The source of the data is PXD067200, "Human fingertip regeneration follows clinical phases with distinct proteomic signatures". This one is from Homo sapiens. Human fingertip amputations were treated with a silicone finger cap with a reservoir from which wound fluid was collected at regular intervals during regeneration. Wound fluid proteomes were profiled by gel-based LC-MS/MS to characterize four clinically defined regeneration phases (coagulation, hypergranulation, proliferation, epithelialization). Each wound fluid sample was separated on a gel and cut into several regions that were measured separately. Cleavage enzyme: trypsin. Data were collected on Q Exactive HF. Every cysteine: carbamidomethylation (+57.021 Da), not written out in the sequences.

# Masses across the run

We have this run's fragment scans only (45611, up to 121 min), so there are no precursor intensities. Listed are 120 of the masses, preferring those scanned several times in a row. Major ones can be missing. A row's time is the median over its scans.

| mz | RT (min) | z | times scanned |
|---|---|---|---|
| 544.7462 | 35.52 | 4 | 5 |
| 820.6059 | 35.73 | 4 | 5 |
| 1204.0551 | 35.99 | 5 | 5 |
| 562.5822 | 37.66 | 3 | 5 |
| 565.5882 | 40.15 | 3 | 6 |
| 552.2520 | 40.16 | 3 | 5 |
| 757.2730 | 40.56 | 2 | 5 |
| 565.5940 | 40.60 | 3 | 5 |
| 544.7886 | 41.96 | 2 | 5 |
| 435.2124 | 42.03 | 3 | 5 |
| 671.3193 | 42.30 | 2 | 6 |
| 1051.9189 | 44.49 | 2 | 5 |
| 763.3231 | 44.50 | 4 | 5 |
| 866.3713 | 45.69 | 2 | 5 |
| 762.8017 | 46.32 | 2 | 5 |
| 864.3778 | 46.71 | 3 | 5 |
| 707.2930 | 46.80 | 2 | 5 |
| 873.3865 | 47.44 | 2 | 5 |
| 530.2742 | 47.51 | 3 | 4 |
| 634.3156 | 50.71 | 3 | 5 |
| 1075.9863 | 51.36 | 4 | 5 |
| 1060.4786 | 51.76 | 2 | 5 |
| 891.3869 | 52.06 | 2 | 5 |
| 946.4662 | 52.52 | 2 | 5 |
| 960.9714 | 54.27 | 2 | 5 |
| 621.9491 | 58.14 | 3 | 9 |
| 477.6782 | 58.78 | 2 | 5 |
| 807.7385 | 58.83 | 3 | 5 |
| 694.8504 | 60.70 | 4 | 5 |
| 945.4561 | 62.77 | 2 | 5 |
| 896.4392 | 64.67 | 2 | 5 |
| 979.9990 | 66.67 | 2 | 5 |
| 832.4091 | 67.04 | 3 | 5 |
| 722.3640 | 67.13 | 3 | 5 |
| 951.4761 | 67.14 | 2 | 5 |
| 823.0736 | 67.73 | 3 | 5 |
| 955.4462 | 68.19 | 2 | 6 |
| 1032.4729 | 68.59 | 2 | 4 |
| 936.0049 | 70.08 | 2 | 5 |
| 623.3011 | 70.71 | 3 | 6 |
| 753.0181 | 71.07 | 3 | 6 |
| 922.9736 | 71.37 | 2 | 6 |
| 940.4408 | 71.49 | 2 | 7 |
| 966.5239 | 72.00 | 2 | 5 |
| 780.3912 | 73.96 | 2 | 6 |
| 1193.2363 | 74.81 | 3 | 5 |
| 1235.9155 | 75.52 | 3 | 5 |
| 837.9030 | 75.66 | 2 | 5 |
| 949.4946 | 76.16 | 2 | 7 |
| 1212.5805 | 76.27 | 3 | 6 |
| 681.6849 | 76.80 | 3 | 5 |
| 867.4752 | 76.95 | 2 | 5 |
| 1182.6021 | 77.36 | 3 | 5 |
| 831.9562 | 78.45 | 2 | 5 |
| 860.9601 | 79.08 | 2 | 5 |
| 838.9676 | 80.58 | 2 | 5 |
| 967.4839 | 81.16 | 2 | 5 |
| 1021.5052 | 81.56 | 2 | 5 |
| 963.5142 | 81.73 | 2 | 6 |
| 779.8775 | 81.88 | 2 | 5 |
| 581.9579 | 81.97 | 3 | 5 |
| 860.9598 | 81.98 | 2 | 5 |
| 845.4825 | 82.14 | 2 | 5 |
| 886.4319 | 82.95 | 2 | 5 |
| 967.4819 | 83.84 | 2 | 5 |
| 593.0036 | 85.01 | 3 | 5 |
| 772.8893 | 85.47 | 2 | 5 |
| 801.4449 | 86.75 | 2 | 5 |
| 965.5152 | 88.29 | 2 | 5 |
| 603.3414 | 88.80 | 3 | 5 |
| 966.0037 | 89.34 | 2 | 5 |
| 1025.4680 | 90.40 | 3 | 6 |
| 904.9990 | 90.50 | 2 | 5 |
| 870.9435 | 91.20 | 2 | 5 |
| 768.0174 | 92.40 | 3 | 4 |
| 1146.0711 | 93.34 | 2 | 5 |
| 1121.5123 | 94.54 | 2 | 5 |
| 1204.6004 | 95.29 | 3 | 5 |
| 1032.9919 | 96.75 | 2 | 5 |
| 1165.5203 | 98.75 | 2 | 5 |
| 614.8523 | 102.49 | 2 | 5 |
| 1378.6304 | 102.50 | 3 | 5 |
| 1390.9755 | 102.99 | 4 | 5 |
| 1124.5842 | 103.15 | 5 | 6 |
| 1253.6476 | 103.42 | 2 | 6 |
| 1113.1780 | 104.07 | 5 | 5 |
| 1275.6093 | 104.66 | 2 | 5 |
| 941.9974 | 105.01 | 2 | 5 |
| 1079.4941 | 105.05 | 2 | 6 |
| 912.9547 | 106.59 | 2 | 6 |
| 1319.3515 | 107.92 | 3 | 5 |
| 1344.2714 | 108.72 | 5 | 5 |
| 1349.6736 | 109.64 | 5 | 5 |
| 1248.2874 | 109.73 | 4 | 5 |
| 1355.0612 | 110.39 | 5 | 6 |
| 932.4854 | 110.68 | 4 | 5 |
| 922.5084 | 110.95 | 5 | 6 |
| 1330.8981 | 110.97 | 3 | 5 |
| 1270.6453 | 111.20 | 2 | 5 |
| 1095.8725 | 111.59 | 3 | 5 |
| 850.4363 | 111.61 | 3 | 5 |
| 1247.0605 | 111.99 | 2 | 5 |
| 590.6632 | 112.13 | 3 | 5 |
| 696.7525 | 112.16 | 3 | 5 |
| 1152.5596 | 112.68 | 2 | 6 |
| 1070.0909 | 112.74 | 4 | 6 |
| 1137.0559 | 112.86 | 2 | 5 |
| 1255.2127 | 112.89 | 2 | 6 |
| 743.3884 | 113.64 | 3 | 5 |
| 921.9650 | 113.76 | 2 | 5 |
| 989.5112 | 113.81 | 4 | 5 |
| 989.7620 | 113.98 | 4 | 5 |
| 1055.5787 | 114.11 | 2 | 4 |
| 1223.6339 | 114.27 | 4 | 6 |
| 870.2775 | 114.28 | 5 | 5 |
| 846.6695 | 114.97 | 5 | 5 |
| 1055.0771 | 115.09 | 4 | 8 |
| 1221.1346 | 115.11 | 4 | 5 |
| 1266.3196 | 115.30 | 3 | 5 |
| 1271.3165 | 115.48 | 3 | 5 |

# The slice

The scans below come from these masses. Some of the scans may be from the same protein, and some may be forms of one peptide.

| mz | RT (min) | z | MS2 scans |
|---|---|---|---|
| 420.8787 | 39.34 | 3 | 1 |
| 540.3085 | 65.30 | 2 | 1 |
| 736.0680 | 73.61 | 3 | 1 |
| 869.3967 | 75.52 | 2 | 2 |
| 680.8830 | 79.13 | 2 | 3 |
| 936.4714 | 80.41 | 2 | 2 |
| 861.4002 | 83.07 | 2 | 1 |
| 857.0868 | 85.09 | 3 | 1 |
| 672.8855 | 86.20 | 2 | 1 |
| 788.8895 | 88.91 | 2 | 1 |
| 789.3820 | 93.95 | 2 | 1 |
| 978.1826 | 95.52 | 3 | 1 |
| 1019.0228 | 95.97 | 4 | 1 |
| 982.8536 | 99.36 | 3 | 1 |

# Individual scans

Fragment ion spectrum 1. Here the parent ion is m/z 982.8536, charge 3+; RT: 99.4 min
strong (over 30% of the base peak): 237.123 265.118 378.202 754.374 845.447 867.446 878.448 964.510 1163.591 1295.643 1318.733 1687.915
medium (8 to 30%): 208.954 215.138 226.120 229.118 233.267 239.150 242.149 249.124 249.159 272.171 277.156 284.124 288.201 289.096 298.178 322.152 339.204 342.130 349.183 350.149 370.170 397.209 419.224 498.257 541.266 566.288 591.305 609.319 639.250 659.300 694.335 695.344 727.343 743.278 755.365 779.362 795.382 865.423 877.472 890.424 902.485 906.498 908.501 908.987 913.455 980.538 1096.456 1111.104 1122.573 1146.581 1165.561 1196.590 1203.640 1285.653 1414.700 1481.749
Ion assignments: y3+ = 349.18, y5+ = 591.31, y6+ = 754.37, y7+ = 867.45, y8+ = 980.54, y11+ = 1318.73, y15+ = 1687.92, y16++ = 908.50, y20++ = 1203.64, b2+ = 265.12, b3+ = 378.20, b4+ = 541.27, b5+ = 727.34, a2+ = 237.12, internal PQL = 339.20, internal PGQS = 370.17
Possible identities:
1. TYLYWYLQKPGQSPQLLIYE(+14.02)VSSR 0.85

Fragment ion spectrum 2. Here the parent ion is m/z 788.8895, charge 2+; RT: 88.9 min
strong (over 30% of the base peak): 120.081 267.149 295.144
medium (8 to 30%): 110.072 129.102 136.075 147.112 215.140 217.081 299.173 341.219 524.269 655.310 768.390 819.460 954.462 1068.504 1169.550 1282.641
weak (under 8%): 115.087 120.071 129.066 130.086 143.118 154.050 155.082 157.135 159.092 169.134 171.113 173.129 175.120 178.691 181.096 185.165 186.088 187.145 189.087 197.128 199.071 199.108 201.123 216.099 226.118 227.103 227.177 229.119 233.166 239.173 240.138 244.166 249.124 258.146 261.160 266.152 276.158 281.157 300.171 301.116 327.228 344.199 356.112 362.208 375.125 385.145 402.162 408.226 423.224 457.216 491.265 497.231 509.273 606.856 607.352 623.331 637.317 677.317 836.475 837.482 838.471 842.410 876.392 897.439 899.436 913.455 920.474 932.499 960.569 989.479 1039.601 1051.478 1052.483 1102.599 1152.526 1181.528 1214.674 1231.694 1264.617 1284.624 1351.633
Ion assignments: y1+ = 147.11, y2+ = 276.16, y3+ = 423.22, y4+ = 524.27, y5+ = 655.31, y6+ = 768.39, y7+ = 897.44, y8+ = 954.46, y9+ = 1068.50, y10+ = 1169.55, y11+ = 1282.64, b2+ = 295.14, b3+ = 408.23, b4+ = 509.27, b5+ = 623.33, y1-H2O+ = 129.10, y1-NH3+ = 130.09, y2-H2O+ = 258.15, y9-NH3+ = 1051.48, y10-NH3+ = 1152.53, y11-H2O+ = 1264.62, b4-H2O+ = 491.27, a2+ = 267.15, internal LT-CO = 187.15, internal LT-H2O = 197.13, internal LT = 215.14, internal TN = 216.10, internal FL-CO = 233.17, internal TF = 249.12, internal FL = 261.16, internal NGE = 301.12, internal FLT-H2O = 344.20, internal FLT = 362.21, internal TNGE = 402.16, imm F = 120.08, y9-NH3+ M+1 = 1052.48
Possible identities:
1. FFLTNGEIMTFEK 0.99

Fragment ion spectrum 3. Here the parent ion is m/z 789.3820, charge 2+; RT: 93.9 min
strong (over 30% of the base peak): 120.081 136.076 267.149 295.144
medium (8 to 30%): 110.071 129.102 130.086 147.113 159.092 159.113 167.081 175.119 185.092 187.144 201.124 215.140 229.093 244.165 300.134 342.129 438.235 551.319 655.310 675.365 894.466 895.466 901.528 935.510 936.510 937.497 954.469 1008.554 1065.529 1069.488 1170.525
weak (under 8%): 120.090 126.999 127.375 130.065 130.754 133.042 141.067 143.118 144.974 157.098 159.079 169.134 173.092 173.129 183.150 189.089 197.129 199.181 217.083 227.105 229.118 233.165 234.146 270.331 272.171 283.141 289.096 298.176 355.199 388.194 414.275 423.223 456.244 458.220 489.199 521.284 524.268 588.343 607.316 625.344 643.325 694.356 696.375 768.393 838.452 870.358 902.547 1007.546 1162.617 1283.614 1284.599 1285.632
Compared with scan 2, this peptide measures about 0.98 Da heavier. Shared peaks include that scan's b2+, y1+, y3+, y4+, y5+, y6+ and y8+. Moved by the same mass: scan 2's y9+ to 1069.49, y10+ to 1170.53, y11+ to 1283.61.
Ion assignments: y1+ = 147.11, y3+ = 423.22, y4+ = 524.27, y5+ = 655.31, y6+ = 768.39, y8+ = 954.47, y9+ = 1069.49, y10+ = 1170.53, y11+ = 1283.61, b2+ = 295.14, y1-H2O+ = 129.10, y1-NH3+ = 130.09, b11-H2O+ = 1284.60, a2+ = 267.15, imm F = 120.08
Possible identities:
1. FFLTN(+0.98)GEIMTFEK 0.98

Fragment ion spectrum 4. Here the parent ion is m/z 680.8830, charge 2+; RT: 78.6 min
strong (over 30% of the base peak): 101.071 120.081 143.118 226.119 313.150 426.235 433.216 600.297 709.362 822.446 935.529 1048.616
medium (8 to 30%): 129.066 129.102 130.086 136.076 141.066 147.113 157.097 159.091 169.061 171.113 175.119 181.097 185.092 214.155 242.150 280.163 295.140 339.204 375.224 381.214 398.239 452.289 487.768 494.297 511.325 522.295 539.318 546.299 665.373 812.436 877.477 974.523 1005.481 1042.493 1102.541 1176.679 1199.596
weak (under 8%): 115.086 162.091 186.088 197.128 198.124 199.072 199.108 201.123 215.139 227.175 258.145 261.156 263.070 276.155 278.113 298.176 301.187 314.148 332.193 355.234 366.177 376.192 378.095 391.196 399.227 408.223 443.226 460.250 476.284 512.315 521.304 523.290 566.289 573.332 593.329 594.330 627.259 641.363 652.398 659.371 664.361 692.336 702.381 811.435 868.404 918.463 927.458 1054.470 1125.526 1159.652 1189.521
Ion assignments: y1+ = 175.12, y6+ = 822.45, y7+ = 935.53, b2+ = 226.12, b3+ = 339.20, b4+ = 426.24, b5+ = 539.32, b6+ = 702.38, b4-H2O+ = 408.22, b5-H2O+ = 521.30, b5-NH3+ = 522.30, a1+ = 101.07, a2+ = 198.12, a4+ = 398.24, a5+ = 511.33, internal PLS-H2O = 280.16, internal PLS = 298.18, imm Y = 136.08
Possible identities:
1. QPLSIYKP(+15.99)DKR 0.40

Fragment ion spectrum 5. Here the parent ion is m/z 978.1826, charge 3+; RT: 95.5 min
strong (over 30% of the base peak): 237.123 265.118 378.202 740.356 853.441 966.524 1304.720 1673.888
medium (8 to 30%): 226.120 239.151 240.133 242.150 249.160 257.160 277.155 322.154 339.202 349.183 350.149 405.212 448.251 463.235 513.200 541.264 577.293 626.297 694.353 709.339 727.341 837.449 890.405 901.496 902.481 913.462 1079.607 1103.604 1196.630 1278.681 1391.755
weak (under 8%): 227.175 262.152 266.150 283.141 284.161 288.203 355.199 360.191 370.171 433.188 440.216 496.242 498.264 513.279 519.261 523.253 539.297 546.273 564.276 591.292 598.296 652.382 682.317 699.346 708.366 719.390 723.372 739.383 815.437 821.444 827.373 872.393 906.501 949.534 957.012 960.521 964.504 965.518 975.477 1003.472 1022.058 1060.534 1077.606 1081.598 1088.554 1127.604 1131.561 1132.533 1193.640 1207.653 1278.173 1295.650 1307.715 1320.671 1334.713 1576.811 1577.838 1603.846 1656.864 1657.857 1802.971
Relative to scan 1, the neutral mass is about 14.01 Da lighter. Shared peaks include that scan's b2+, b3+, b4+, b5+ and y3+. Moved by the same mass: that scan's y5+ to 577.29, y6+ to 740.36, y7+ to 853.44, y8+ to 966.52, y11+ to 1304.72.
Ion assignments: y2+ = 262.15, y3+ = 349.18, y4+ = 448.25, y5+ = 577.29, y6+ = 740.36, y7+ = 853.44, y8+ = 966.52, y9+ = 1079.61, y10+ = 1207.65, y11+ = 1304.72, y12+ = 1391.76, y14+ = 1576.81, y15+ = 1673.89, y15++ = 837.45, y16++ = 901.50, y17++ = 965.52, y18++ = 1022.06, y19++ = 1103.60, y20++ = 1196.63, y21++ = 1278.17, y22++ = 1334.71, b2+ = 265.12, b3+ = 378.20, b4+ = 541.26, b5+ = 727.34, b6+ = 890.41, b8+ = 1131.56, y15-NH3+ = 1656.86, y17-NH3++ = 957.01, b3-H2O+ = 360.19, b4-H2O+ = 523.25, b5-H2O+ = 709.34, b6-H2O+ = 872.39, b16-NH3++ = 975.48, a2+ = 237.12, a5+ = 699.35, internal PQ = 226.12, internal LL = 227.18, internal LQ = 242.15, internal YL-CO = 249.16, internal QK = 257.16, internal YL = 277.16, internal PGQ = 283.14, internal YW-CO = 322.15, internal PQL = 339.20, internal YW = 350.15, internal PGQS = 370.17, internal YLQ = 405.21, internal YLY = 440.22, internal LYW = 463.24, internal WYLQ = 591.29, internal YLYW = 626.30, y15-NH3+ M+1 = 1657.86
Possible identities:
1. TYLYWYLQKPGQSPQLLIYEVSSR 0.99

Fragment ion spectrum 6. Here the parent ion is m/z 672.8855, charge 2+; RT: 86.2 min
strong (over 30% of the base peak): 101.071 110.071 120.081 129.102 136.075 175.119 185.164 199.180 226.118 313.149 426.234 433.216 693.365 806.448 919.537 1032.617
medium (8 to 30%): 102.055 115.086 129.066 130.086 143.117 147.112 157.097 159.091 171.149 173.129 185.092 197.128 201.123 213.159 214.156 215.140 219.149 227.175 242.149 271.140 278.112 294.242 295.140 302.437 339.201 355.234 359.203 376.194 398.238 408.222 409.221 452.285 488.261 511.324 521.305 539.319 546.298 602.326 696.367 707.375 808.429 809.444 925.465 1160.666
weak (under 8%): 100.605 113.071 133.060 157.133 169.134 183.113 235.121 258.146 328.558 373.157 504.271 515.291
Ion assignments: y1+ = 175.12, y4+ = 515.29, y6+ = 806.45, y7+ = 919.54, b2+ = 226.12, b3+ = 339.20, b4+ = 426.23, b5+ = 539.32, b4-H2O+ = 408.22, b5-H2O+ = 521.31, a1+ = 101.07, a4+ = 398.24, a5+ = 511.32, imm Y = 136.08
Possible identities:
1. QPLSIYKPDKR 0.98

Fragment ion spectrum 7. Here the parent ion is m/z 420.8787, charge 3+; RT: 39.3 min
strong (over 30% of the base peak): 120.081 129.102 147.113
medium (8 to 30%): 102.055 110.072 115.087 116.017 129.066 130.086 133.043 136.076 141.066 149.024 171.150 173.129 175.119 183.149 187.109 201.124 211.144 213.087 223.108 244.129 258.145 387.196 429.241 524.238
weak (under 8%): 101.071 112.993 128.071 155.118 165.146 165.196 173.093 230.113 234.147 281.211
Ion assignments: no ion series assigned
Possible identities: no confident match

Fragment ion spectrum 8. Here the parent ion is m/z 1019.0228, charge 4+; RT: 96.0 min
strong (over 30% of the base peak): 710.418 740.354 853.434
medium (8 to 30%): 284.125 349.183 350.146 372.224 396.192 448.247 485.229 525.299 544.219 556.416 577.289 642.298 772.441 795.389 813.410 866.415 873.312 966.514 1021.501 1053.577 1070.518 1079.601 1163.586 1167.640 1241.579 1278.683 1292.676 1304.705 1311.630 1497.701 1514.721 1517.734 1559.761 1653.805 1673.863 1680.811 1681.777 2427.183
Against scan 5, this peptide measures about 1140.54 Da heavier. Shared peaks include scan 5's y4+, y5+, y6+, y7+, y8+, y9+, y11+ and y15+.
Ion assignments: y3+ = 349.18, y4+ = 448.25, y5+ = 577.29, y6+ = 740.35, y7+ = 853.43, y8+ = 966.51, y9+ = 1079.60, y11+ = 1304.71, y15+ = 1673.86, b12+ = 1241.58, b14+ = 1517.73, b15+ = 1680.81, b26++ = 1497.70, b5-H2O+ = 485.23
Possible identities:
1. SSQSLLHSDGKTYLYWYLQ(+0.98)KPGQSPQLLIYEVSSR 0.55
2. SSQSLLHSDGKTYLYWYLQKPGQSPQLLIYEVSSR picked at isotope +1 0.30

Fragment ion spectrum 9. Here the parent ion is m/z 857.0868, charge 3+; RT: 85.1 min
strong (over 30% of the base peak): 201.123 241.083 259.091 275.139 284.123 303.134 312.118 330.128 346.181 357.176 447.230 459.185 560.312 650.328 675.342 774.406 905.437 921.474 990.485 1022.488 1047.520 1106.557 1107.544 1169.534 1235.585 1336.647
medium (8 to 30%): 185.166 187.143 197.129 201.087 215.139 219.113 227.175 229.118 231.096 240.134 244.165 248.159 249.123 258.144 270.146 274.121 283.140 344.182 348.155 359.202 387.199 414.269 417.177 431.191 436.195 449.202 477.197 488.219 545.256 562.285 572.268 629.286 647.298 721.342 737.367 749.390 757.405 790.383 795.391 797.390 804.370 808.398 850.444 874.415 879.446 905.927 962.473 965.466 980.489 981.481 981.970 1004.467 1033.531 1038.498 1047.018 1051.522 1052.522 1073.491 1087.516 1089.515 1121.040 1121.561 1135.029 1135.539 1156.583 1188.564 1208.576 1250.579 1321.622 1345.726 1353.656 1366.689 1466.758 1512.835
Ion assignments: y3+ = 346.18, y4+ = 447.23, y5+ = 560.31, y6+ = 675.34, y7+ = 774.41, y8+ = 921.47, y10+ = 1106.56, y11+ = 1235.59, y12+ = 1336.65, y14++ = 797.39, y16++ = 905.44, y18++ = 990.49, y19++ = 1047.02, b2+ = 259.09, b3+ = 330.13, b4+ = 477.20, b6+ = 647.30, y10-NH3+ = 1089.52, y18-H2O++ = 981.48, y18-NH3++ = 981.97, y19-NH3++ = 1038.50, b2-H2O+ = 241.08, b3-H2O+ = 312.12, b4-H2O+ = 459.19, b5-H2O+ = 572.27, b6-H2O+ = 629.29, a2+ = 231.10, a4+ = 449.20, internal EAF = 348.16, y19++ M+1 = 1047.52
Possible identities:
1. EEAFLGITDEKTEGQFVDLTGNR 0.99
Probably co-isolated: LCYVALDFEQEM(+15.99)ATAASSSSLEK, charge 3, m/z 856.06; its peaks: b2+ = 274.12, y6+ = 650.33, y7+ = 737.37, y8+ = 808.40, y10+ = 980.49, y11+ = 1051.52

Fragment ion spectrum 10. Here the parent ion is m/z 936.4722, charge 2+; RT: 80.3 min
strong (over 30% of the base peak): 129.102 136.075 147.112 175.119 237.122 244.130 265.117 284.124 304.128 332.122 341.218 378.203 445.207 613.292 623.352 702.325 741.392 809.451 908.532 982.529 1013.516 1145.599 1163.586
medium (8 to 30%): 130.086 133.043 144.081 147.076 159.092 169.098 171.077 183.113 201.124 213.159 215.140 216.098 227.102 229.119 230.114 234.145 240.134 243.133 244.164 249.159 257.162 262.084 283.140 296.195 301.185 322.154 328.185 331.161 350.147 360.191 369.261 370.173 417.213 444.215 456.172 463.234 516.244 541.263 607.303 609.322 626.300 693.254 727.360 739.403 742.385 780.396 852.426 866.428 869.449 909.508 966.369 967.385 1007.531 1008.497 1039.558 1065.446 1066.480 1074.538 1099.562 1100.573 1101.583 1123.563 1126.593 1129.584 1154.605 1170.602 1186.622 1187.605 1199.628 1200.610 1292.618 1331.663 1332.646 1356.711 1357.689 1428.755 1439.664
Relative to scan 5, this peptide measures about 1060.60 Da lighter. Shared peaks include that scan's b2+, b3+ and b4+. Moved by the same mass: scan 5's y11+ to 244.13 (y2+ here), y12+ to 331.16 (y3+ here), y15+ to 613.29 (y6+ here).
Ion assignments: y1+ = 147.08, y2+ = 244.13, y3+ = 331.16, y5+ = 516.24, y6+ = 613.29, y7+ = 741.39, y8+ = 869.45, y9+ = 982.53, y10+ = 1145.60, y11+ = 1331.66, b2+ = 265.12, b3+ = 378.20, b4+ = 541.26, b10+ = 1356.71, y2-NH3+ = 227.10, y8-NH3+ = 852.43, b3-H2O+ = 360.19, a2+ = 237.12, internal PGQ = 283.14, internal PGQS = 370.17, internal LYW = 463.23, internal YLYW = 626.30, imm Y = 136.08, imm W = 159.09
Possible identities:
1. TYLYWYLQKPGQSPQ 0.99

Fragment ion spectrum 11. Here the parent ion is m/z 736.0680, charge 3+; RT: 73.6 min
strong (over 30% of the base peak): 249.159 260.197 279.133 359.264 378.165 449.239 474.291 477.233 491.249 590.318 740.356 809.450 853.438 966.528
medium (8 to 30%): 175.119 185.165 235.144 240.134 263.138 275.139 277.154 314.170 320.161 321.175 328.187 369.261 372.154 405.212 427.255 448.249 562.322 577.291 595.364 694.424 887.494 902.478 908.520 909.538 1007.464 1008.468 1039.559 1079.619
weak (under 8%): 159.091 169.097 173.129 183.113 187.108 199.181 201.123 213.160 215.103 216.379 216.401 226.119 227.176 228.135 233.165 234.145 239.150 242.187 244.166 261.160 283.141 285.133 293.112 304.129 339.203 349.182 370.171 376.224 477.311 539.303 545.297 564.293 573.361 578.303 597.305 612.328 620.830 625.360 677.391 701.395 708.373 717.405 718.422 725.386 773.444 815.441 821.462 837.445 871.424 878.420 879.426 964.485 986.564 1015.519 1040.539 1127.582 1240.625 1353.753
Against scan 5, the neutral mass is about 726.34 Da lighter. The peaks in common include that scan's y3+, y4+, y5+, y6+, y7+, y8+, y9+ and y15++. Shifted by that mass: scan 5's b8+ to 405.21 (b3+ here).
Ion assignments: y1+ = 175.12, y3+ = 349.18, y4+ = 448.25, y5+ = 577.29, y6+ = 740.36, y7+ = 853.44, y8+ = 966.53, y9+ = 1079.62, y15++ = 837.45, b2+ = 277.15, b3+ = 405.21, b7+ = 815.44, b8+ = 902.48, b10+ = 1127.58, b10++ = 564.29, b11++ = 620.83, b12+ = 1353.75, b11-NH3++ = 612.33, a2+ = 249.16, internal PGQ = 283.14, internal PQL = 339.20, internal PGQS = 370.17
Possible identities:
1. YLQKPGQSPQLLIYEVSSR 0.99

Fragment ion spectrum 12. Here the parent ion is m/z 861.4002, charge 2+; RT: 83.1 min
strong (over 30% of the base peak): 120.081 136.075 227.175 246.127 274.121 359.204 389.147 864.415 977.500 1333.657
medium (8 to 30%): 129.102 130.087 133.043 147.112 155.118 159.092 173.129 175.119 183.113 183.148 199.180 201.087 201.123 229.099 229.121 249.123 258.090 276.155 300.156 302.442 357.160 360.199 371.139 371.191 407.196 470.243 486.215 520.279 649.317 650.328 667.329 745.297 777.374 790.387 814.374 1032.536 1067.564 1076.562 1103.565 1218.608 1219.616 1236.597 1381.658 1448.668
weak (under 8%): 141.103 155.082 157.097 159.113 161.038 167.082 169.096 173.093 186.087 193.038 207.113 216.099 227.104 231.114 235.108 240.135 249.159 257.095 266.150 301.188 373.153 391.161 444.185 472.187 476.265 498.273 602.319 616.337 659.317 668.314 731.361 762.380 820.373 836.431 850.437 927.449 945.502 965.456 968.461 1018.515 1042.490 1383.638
Ion assignments: y1+ = 147.11, y2+ = 276.16, y3+ = 407.20, y4+ = 520.28, y5+ = 649.32, y6+ = 777.37, y7+ = 864.42, y8+ = 977.50, y9+ = 1076.56, y10+ = 1236.60, y11+ = 1333.66, y11++ = 667.33, y12+ = 1448.67, b2+ = 274.12, b3+ = 389.15, b6+ = 745.30, y1-H2O+ = 129.10, y1-NH3+ = 130.09, b3-H2O+ = 371.14, a1+ = 133.04, a2+ = 246.13, internal IS-CO = 173.13, internal IS-H2O = 183.11, internal IS = 201.12, internal SQ = 216.10, internal PC = 258.09, internal PCV = 357.16, internal QEI = 371.19, internal PCVI = 470.24, internal DPCV = 472.19
Possible identities:
1. CLDPCVISQEIMEK 0.99

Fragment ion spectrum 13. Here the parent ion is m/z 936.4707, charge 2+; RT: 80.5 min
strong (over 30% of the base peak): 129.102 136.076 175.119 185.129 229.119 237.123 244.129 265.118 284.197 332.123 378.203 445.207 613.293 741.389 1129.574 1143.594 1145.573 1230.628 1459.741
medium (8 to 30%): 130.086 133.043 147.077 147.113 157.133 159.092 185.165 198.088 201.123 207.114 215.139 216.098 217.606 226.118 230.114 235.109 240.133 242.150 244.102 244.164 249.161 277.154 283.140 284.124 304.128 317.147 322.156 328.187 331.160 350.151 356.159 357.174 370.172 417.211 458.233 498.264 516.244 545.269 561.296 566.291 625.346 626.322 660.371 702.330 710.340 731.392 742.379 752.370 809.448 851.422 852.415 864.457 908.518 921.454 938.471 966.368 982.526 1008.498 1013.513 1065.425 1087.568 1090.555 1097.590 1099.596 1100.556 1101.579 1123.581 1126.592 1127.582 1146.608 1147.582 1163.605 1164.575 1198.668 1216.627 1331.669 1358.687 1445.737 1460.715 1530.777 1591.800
The same precursor as scan 10 and at about the same time. Recurring here: that scan's y1+, y2+, y3+, y5+, y6+, y7+, y9+ and y11+.
Ion assignments: y1+ = 147.08, y2+ = 244.13, y3+ = 331.16, y5+ = 516.24, y6+ = 613.29, y7+ = 741.39, y9+ = 982.53, y11+ = 1331.67, b2+ = 265.12, b3+ = 378.20, y2-H2O+ = 226.12, y8-NH3+ = 852.42, y10-H2O+ = 1127.58, a2+ = 237.12, internal PGQ = 283.14, internal PGQS = 370.17, imm Y = 136.08, imm W = 159.09
Possible identities:
1. TYLYWYLQKPGQSPQ 0.99

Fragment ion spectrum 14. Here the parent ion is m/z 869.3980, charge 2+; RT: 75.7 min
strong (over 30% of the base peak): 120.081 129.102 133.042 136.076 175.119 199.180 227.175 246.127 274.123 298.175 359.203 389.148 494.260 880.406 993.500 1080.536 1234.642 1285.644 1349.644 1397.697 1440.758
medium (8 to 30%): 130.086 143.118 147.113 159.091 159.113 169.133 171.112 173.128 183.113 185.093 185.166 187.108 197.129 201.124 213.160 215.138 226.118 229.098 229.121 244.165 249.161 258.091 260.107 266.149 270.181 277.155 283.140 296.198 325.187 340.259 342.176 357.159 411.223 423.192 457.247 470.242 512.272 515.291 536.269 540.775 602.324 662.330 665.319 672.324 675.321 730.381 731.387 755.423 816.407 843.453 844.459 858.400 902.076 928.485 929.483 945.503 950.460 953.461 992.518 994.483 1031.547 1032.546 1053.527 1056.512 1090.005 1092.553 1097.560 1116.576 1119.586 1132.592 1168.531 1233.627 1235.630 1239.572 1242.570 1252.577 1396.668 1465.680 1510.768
Against scan 12, the neutral mass is about 16.00 Da heavier. Shared peaks include scan 12's b2+, b3+ and y1+. Moved by the same mass: that scan's y3+ to 423.19, y4+ to 536.27, y5+ to 665.32, y7+ to 880.41, y8+ to 993.50.
Ion assignments: y1+ = 147.11, y3+ = 423.19, y4+ = 536.27, y5+ = 665.32, y7+ = 880.41, y8+ = 993.50, y9+ = 1092.55, y10+ = 1252.58, y11+ = 1349.64, y11++ = 675.32, b2+ = 274.12, b3+ = 389.15, b7+ = 858.40, y1-H2O+ = 129.10, y1-NH3+ = 130.09, y7-CH4SO+ = 816.41, y11-CH4SO+ = 1285.64, a1+ = 133.04, a2+ = 246.13, internal PCV = 357.16, internal PCVI = 470.24
Possible identities:
1. CLDPCVISQEIM(+15.99)EK 0.99

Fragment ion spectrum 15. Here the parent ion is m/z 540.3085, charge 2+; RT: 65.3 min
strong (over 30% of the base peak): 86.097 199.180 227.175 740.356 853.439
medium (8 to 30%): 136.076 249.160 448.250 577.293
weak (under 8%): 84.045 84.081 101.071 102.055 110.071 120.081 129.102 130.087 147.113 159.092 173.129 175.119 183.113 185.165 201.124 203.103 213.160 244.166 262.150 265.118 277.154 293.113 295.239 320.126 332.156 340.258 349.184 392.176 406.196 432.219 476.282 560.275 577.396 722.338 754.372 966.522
Against scan 11, the neutral mass is about 1126.58 Da lighter. Shared peaks include that scan's y1+, y3+, y4+, y5+, y6+, y7+ and y8+. Moved by the same mass: that scan's b12+ to 227.18 (b2+ here).
Ion assignments: y1+ = 175.12, y2+ = 262.15, y3+ = 349.18, y4+ = 448.25, y5+ = 577.29, y6+ = 740.36, y7+ = 853.44, y8+ = 966.52, b2+ = 227.18, b3+ = 340.26, y3-NH3+ = 332.16, y6-H2O+ = 722.34, a2+ = 199.18, internal IY-CO = 249.16, internal YE-CO = 265.12, internal IY = 277.15, internal YE = 293.11, internal IYE = 406.20, imm E-H2O = 84.05, imm L/I = 86.10, imm E = 102.06, imm Y = 136.08
Possible identities:
1. LLIYEVSSR 0.99

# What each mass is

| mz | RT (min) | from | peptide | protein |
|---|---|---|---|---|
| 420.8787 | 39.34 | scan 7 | unknown | - |
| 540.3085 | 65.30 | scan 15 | LLIYEVSSR | IGKV2-29 |
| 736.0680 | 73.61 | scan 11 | YLQKPGQSPQLLIYEVSSR | IGKV2-29 |
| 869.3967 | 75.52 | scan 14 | CLDPCVISQEIM(+15.99)EK | CFHR2 |
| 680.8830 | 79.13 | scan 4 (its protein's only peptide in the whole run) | QPLSIYKP(+15.99)DKR (only a guess) | LIG4, if the peptide is right (rests on one peptide) |
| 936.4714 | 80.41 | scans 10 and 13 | TYLYWYLQKPGQSPQ | IGKV2-29 |
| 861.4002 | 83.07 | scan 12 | CLDPCVISQEIMEK | CFHR2 |
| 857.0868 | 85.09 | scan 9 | EEAFLGITDEKTEGQFVDLTGNR | MBL2 |
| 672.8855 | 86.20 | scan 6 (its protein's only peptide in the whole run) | QPLSIYKPDKR | LIG4 (rests on one peptide) |
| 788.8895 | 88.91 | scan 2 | FFLTNGEIMTFEK | MBL2 |
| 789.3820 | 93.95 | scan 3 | FFLTN(+0.98)GEIMTFEK | MBL2 |
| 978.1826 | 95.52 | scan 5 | TYLYWYLQKPGQSPQLLIYEVSSR | IGKV2-29 |
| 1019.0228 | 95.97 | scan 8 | SSQSLLHSDGKTYLYWYLQ(+0.98)KPGQSPQLLIYEVSSR (uncertain) | IGKV2-29 |
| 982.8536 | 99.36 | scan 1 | TYLYWYLQKPGQSPQLLIYE(+14.02)VSSR | IGKV2-29 |

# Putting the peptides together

- Scans 1, 5, 8, 10, 11, 13 and 15: 5 peptides of Immunoglobulin kappa variable 2-29 (IGKV2-29, A2NJV5). These scans cover residues 45-79 of its 120 residues.
- Scans 2, 3 and 9: 2 peptides of Mannose-binding protein C (MBL2, P11226). These scans cover residues 138-150 and 180-202 of its 248 residues.